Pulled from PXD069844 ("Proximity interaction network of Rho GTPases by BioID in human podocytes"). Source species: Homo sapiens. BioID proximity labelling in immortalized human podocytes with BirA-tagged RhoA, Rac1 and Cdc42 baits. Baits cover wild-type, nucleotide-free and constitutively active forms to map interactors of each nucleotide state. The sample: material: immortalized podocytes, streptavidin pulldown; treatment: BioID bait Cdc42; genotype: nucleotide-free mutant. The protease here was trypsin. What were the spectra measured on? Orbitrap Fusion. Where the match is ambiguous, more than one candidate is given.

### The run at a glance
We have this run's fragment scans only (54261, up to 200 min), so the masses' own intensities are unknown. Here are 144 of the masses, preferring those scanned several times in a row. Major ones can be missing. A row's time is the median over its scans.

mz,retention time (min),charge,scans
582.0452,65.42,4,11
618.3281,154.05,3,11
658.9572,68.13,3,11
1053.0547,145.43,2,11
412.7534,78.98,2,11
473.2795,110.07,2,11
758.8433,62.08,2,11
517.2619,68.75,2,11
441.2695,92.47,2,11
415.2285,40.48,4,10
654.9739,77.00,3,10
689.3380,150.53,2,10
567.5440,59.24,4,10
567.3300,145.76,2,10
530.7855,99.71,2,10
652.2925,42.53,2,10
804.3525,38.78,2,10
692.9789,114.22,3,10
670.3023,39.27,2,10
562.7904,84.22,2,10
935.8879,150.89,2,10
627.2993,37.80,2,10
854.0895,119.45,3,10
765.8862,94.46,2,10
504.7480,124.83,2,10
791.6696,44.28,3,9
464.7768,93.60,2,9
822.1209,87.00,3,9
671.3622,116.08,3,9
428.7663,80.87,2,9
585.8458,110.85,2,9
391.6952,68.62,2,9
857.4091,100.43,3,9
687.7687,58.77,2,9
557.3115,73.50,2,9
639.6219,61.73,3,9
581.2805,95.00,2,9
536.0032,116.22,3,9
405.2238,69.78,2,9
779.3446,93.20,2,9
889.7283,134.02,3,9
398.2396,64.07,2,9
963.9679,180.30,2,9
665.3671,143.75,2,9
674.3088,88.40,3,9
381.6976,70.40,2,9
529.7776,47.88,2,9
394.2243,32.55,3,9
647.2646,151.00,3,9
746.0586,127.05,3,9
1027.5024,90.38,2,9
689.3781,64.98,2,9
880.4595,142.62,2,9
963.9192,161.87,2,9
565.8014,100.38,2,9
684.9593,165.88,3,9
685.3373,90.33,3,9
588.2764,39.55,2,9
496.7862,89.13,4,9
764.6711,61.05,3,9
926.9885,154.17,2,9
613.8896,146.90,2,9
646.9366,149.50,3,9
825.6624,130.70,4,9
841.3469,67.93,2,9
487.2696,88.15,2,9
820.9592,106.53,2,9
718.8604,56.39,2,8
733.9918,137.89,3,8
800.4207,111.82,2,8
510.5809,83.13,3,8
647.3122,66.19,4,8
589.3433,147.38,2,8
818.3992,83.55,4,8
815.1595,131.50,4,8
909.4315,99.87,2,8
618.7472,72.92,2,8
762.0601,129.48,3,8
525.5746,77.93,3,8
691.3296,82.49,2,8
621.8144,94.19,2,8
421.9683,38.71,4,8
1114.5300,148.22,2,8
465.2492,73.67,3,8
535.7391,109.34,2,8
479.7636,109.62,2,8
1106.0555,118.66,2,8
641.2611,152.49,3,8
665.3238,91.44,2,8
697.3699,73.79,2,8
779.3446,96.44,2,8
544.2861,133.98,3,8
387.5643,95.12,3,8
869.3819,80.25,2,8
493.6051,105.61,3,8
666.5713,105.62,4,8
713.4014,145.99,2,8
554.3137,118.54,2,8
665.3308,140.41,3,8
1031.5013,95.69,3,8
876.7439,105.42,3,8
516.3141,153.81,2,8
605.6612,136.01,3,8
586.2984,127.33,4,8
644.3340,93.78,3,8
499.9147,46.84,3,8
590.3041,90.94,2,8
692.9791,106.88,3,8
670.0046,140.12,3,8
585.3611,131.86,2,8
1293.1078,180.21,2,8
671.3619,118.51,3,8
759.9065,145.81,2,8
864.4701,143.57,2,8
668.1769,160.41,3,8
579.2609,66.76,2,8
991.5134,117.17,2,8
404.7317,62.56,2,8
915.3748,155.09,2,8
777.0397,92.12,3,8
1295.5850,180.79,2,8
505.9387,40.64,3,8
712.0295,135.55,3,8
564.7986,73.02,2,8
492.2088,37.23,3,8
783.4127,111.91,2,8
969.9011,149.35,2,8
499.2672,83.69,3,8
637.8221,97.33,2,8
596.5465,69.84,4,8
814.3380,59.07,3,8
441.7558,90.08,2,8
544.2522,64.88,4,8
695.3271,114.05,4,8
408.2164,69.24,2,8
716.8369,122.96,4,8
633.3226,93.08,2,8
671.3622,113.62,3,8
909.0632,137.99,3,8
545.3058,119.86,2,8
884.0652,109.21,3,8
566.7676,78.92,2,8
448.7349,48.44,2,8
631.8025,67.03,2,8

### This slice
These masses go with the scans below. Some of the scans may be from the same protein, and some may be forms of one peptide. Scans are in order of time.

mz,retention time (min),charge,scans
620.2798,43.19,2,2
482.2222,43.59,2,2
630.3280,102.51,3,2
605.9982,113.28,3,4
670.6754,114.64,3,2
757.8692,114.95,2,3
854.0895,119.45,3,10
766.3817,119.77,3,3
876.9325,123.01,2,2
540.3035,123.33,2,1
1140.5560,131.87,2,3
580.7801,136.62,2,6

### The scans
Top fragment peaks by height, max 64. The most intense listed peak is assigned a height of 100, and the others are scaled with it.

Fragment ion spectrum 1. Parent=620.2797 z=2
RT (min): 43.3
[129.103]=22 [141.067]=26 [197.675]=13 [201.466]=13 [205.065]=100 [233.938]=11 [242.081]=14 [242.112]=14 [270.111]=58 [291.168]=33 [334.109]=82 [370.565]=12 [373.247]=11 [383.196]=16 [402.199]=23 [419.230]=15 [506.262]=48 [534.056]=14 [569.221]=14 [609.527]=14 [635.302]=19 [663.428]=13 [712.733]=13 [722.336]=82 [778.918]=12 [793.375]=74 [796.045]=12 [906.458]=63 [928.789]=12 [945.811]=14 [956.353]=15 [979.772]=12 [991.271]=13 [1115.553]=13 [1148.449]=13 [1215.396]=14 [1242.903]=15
Peptide candidates: {"M[+15.9949]GELASESQGSK": "99%"}
From: BAR/IMD domain-containing adapter protein 2 (BAIAP2, Q9UQB8)
Identified fragments:
205.065: b2
334.109: b3
722.336: y7
793.375: y8
906.458: y9
270.111: b3-64
506.262: y5
291.168: y3
141.067: b2-64
402.199: y4-17
129.103: y1-18
635.302: y6
383.196: b4-64
419.230: y4

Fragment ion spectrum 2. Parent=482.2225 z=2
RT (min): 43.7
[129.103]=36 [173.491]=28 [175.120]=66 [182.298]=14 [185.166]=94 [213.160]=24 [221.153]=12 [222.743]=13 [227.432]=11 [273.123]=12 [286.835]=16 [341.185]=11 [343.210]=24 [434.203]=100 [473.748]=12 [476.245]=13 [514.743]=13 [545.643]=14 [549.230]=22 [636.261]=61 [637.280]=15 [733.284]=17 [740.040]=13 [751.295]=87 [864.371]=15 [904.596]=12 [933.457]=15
Peptide candidates: {"VLDSDGSDR": "99%"}
From: BAR/IMD domain-containing adapter protein 2 (BAIAP2, Q9UQB8)
Identified fragments:
434.203: y4
185.166: a2
751.295: y7
175.120: y1
636.261: y6
213.160: b2
549.230: y5
733.284: y7-18
864.371: y8
273.123: y2-17

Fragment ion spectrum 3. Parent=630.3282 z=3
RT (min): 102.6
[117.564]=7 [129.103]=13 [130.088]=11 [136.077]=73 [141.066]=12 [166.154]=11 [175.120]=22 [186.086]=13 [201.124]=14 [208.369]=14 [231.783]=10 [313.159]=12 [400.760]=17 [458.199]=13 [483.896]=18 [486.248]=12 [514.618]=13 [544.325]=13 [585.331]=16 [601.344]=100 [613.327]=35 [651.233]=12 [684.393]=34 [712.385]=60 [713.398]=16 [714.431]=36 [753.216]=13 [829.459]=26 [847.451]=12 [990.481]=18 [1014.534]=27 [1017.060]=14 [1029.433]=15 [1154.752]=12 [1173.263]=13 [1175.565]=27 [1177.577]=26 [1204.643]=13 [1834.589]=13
Peptide candidates: {"VRPC[+58.0055]VVYGGADIGQQIR": "90%"}
From: ATP-dependent RNA helicase DDX3X (DDX3X, O00571) (or a close relative)
Identified fragments:
601.344: y5
136.077: Y immonium
712.385: b6
714.431: y6
684.393: a6
1175.565: b11
1014.534: y10
829.459: y7
175.120: y1
544.325: y4
486.248: b9-18^2

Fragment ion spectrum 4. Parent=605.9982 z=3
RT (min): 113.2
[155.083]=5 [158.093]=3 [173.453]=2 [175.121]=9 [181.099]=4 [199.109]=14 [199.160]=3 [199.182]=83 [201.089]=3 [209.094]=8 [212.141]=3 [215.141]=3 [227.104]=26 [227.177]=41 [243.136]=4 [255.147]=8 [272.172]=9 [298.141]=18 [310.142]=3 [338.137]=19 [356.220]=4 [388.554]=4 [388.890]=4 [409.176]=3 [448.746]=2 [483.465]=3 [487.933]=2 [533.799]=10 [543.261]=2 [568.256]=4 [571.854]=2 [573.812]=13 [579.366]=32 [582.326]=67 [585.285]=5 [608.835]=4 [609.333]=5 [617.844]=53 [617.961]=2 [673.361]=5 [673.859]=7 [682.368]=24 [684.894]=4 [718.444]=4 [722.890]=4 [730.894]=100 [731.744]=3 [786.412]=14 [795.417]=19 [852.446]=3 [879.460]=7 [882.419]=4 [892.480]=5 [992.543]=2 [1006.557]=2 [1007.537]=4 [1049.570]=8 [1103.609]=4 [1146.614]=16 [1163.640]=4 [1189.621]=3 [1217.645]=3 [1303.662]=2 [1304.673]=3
Peptide candidates: {"LLEPEAPGLC[+58.0055]RPPLPR": "99%"}
From: Afadin (AFDN, P55196)
Identified fragments:
730.894: y13^2
199.182: a2
582.326: y10^2
617.844: y11^2
227.177: b2
579.366: y5
227.104: internal EP
682.368: y12^2
795.417: y14^2
298.141: internal PEA
1146.614: y10-17
786.412: y14-18^2
199.109: internal EP-28
573.812: y10-17^2
533.799: y9^2
175.121: y1
272.172: y2
255.147: y2-17
1049.570: y9-17
209.094: internal EP-18
673.859: y12-17^2
879.460: y7-17
673.361: y12-18^2
155.083: internal PG
609.333: y11-17^2
585.285: internal PGLC[+58.0055]R
243.136: internal LE
1163.640: y10
718.444: y6-17
356.220: b3
215.141: internal LE-28
1217.645: y11-17
201.089: internal EA
158.093: y1-17
992.543: y8-17
448.746: y7^2

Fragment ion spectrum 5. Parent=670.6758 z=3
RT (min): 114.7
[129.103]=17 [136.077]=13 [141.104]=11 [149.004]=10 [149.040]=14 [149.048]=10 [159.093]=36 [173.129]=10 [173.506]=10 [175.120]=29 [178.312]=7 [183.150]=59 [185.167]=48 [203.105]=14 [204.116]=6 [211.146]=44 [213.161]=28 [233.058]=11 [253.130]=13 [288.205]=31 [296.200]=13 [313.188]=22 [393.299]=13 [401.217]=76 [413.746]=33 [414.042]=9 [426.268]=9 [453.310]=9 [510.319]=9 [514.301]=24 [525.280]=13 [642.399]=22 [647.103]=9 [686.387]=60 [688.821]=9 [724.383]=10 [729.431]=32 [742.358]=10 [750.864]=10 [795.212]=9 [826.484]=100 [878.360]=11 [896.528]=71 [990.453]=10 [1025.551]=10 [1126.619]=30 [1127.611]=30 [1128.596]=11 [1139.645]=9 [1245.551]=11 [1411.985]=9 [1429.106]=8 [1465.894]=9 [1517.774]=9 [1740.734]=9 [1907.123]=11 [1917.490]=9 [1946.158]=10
Peptide candidates: {"LPLWQQAC[+58.0055]ADPSKIPER": "99%"}
From: BAR/IMD domain-containing adapter protein 2 (BAIAP2, Q9UQB8)
Identified fragments:
826.484: y7
401.217: y3
183.150: a2
211.146: b2
159.093: W immonium
413.746: y7^2
729.431: y6
175.120: y1
514.301: y4
313.188: y5-17^2
642.399: y5
233.058: internal AC[+58.0055]
750.864: y13^2
742.358: y13-17^2
724.383: internal PLWQQA

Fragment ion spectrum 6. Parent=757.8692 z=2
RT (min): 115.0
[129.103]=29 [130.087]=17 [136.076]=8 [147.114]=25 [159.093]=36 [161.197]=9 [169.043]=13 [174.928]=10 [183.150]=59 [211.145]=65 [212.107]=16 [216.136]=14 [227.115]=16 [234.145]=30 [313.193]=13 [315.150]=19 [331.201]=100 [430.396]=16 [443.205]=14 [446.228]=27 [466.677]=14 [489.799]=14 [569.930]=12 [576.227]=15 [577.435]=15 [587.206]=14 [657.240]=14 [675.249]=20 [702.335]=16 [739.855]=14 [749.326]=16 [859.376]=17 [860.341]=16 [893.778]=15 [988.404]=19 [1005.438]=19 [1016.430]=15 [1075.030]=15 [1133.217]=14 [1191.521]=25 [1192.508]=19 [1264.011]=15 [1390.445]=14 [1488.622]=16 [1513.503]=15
Compared with scan 5, the neutral mass is about 495.28 Da lighter. Shared peaks include scan 5's b2. Shifted by that mass: that scan's y5 to 147.114 (y1 here), y6 to 234.145 (y2 here), y7 to 331.201 (y3 here).
Peptide candidates: {"LPLWQQAC[+58.0055]ADPSK": "99%"}
From: BAR/IMD domain-containing adapter protein 2 (BAIAP2, Q9UQB8)
Identified fragments:
331.201: y3
211.145: b2
183.150: a2
159.093: W immonium
234.145: y2
129.103: y1-18
446.228: y4
147.114: y1
1191.521: y10
1005.438: y9
988.404: y9-17
315.150: internal WQ
130.087: y1-17
859.376: y8-18
860.341: y8-17
749.326: y7
443.205: internal WQQ
216.136: y2-18
313.193: y3-18

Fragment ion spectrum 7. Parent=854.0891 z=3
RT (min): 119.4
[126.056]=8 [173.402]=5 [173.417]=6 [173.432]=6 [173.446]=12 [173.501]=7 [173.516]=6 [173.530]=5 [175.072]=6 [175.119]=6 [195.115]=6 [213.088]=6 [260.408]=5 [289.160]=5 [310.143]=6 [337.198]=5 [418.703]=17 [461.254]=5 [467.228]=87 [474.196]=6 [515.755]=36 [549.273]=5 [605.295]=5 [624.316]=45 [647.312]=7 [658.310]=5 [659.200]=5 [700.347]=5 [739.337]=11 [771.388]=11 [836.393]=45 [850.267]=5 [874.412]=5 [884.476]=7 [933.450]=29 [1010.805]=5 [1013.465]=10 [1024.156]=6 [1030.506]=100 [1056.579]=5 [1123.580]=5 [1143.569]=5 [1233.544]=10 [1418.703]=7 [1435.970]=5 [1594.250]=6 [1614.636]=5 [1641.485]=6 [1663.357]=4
Peptide candidates: {"SSSTGNLLDKDDLAIPPPDYGAASR": "90%"}
From: BAR/IMD domain-containing adapter protein 2 (BAIAP2, Q9UQB8)
Identified fragments:
1030.506: y10
467.228: y9^2
836.393: y8
624.316: y6
515.755: y10^2
933.450: y9
418.703: y8^2
739.337: y7
1013.465: y10-17
1233.544: b12
647.312: b7
195.115: internal PP
213.088: internal PD
310.143: internal PPD
175.072: b2
175.119: y1
1143.569: y11
700.347: b14-18^2
461.254: y5

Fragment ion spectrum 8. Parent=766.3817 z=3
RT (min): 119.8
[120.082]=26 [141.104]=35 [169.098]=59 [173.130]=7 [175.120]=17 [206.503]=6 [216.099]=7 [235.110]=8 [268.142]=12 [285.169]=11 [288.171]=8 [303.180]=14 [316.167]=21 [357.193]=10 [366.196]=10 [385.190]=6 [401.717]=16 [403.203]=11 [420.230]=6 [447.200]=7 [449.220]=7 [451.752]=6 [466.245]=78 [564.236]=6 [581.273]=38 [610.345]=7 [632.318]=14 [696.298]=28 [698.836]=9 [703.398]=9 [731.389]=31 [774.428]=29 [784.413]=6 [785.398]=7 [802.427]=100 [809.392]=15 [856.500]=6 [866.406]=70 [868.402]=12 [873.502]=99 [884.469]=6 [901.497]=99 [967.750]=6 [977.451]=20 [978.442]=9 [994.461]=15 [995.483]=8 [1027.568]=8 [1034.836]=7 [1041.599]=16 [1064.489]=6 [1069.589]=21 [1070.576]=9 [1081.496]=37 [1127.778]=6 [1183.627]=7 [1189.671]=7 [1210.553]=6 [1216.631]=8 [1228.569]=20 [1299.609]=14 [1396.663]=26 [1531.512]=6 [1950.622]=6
Peptide candidates: {"QRPYSVAVPAFSQGLDDYGAR": "99%"}
From: BAR/IMD domain-containing adapter protein 2 (BAIAP2, Q9UQB8)
Identified fragments:
802.427: b7
901.497: b8
873.502: a8
466.245: y4
866.406: y8
169.098: internal PA
581.273: y5
1081.496: y10
141.104: internal PA-28
731.389: b6
774.428: a7
696.298: y6
1396.663: y13
120.082: F immonium
316.167: internal PAF
1069.589: b10
977.451: y9-17
1228.569: y11
175.120: y1
401.717: b7^2
1041.599: a10
994.461: y9
809.392: y7
632.318: b5
303.180: y3
1299.609: y12
268.142: b2-17
285.169: b2
403.203: internal PAFS
366.196: b6^2
357.193: b6-18^2
698.836: y13^2
703.398: a6
235.110: internal FS
785.398: b7-17
449.220: y4-17
216.099: internal SQ
884.469: b8-17
784.413: b7-18
1210.553: y11-18

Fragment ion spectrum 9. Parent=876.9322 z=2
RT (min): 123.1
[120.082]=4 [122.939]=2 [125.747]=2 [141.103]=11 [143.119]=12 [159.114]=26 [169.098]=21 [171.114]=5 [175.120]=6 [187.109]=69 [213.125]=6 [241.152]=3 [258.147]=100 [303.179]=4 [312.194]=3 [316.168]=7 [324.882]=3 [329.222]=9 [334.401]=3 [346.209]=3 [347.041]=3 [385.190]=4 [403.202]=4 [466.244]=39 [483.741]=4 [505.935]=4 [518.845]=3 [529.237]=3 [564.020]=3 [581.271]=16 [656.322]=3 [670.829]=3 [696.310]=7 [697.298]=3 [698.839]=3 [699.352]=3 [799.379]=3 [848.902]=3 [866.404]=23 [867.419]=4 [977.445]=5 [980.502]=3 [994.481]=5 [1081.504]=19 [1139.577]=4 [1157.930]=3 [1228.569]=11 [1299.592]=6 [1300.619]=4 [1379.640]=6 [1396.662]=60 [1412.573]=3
Relative to scan 8, this peptide measures about 544.27 Da lighter. The peaks in common include that scan's y4, y5, y8, y10, y11, y12, y13 and y13^2. Shifted by that mass: scan 8's b6 to 187.109 (b2 here), b7 to 258.147 (b3 here).
Peptide candidates: {"SVAVPAFSQGLDDYGAR": "99%"}
From: BAR/IMD domain-containing adapter protein 2 (BAIAP2, Q9UQB8)
Identified fragments:
258.147: b3
187.109: b2
1396.662: y13
466.244: y4
159.114: a2
866.404: y8
169.098: b2-18
1081.504: y10
581.271: y5
143.119: internal VA-28
1228.569: y11
316.168: internal PAF
1299.592: y12
1379.640: y13-17
175.120: y1
171.114: internal VA
977.445: y9-17
303.179: y3
120.082: F immonium
403.202: internal PAFS
698.839: y13^2

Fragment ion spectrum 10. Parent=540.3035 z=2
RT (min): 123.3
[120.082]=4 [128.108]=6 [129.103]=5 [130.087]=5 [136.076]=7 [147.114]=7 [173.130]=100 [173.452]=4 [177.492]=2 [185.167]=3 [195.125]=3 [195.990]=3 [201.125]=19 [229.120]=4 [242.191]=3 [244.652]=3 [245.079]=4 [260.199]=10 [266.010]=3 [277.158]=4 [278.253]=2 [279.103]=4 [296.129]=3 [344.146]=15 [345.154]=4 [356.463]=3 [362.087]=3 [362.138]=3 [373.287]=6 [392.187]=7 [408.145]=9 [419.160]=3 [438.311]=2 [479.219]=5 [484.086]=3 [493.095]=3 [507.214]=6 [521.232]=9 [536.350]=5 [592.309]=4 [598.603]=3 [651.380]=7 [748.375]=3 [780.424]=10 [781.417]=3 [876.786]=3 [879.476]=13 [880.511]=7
Peptide candidates: {"SIVEDYLLK": "99%"}
From: Pleckstrin homology domain-containing family G member 3 (PLEKHG3, A1L390)
Identified fragments:
173.130: a2
201.125: b2
344.146: internal VED
879.476: y7
260.199: y2
780.424: y6
408.145: internal EDY
521.232: internal EDYL
392.187: internal DYL
147.114: y1
136.076: Y immonium
651.380: y5
507.214: internal VEDY
373.287: y3
536.350: y4
130.087: y1-17
129.103: y1-18
229.120: internal VE
245.079: internal ED
279.103: internal DY
277.158: internal YL
242.191: y2-18

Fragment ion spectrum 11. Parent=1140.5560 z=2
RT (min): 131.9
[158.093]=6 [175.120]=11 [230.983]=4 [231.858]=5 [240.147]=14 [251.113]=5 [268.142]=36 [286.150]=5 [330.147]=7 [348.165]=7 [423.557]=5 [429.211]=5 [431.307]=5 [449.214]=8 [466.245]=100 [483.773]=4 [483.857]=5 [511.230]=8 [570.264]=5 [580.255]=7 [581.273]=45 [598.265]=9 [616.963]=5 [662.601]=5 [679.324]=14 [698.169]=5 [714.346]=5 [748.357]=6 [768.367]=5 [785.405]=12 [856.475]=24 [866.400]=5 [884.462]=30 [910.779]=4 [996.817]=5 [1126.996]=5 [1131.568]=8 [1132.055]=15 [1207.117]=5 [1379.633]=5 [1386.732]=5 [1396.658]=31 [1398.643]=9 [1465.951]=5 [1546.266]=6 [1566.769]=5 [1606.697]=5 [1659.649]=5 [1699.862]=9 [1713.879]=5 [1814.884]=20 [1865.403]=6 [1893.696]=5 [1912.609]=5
Against scan 8, this peptide measures about 17.03 Da lighter. The peaks in common include that scan's y1, y4, y5, y8 and y13. Moved by the same mass: scan 8's b2 to 268.142, b7 to 785.405, b8 to 884.462.
Peptide candidates: {"[-17.0265]-QRPYSVAVPAFSQGLDDYGAR": "90%"}
From: BAR/IMD domain-containing adapter protein 2 (BAIAP2, Q9UQB8)
Identified fragments:
466.245: y4
581.273: y5
268.142: b2
1396.658: y13
884.462: b8
856.475: a8
1814.884: b17
1132.055: precursor-17^2
240.147: a2
785.405: b7
175.120: y1
1699.862: b16
598.265: b5-17
1131.568: precursor-18^2
511.230: b4-17
449.214: y4-17
348.165: b3-17
158.093: y1-17
1379.633: y13-17
251.113: b2-17
866.400: y8
768.367: b7-17
286.150: y3-17
1566.769: y15

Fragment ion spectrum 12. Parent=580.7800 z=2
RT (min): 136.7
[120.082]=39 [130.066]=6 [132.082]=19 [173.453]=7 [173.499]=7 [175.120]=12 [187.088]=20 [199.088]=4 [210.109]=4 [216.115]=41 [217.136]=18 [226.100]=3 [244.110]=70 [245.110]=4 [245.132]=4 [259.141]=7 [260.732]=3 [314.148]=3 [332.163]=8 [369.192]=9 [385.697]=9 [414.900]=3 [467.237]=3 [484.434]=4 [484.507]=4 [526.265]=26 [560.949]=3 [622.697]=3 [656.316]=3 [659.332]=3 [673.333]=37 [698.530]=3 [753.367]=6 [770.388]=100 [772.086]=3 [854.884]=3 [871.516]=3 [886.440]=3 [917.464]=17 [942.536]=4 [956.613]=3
Peptide candidates: {"GWFPFSYTR": "99%"}
From: BAR/IMD domain-containing adapter protein 2 (BAIAP2, Q9UQB8)
Identified fragments:
770.388: y6
244.110: b2
216.115: a2
120.082: F immonium
673.333: y5
526.265: y4
217.136: internal FP-28
917.464: y7
175.120: y1
385.697: y6^2
332.163: internal PFS
259.141: y2-17
753.367: y6-17
245.132: internal FP
226.100: b2-18

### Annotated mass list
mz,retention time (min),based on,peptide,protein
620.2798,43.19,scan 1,M[+15.9949]GELASESQGSK,BAIAP2
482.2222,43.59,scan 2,VLDSDGSDR,BAIAP2
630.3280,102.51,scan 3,VRPC[+58.0055]VVYGGADIGQQIR,DDX3X (or a close relative)
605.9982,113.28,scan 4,LLEPEAPGLC[+58.0055]RPPLPR,AFDN
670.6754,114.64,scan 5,LPLWQQAC[+58.0055]ADPSKIPER,BAIAP2
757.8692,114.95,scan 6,LPLWQQAC[+58.0055]ADPSK,BAIAP2
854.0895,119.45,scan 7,SSSTGNLLDKDDLAIPPPDYGAASR,BAIAP2
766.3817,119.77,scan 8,QRPYSVAVPAFSQGLDDYGAR,BAIAP2
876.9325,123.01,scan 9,SVAVPAFSQGLDDYGAR,BAIAP2
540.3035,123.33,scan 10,SIVEDYLLK,PLEKHG3
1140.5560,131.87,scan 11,[-17.0265]-QRPYSVAVPAFSQGLDDYGAR,BAIAP2
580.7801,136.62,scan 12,GWFPFSYTR,BAIAP2

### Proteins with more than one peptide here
- Scans 1, 2, 5, 6, 7, 8, 9, 11 and 12: 8 peptides of BAR/IMD domain-containing adapter protein 2 (BAIAP2, Q9UQB8). These scans cover residues 59-70, 223-239, 425-442, 452-476 and 488-508 of its 552 residues.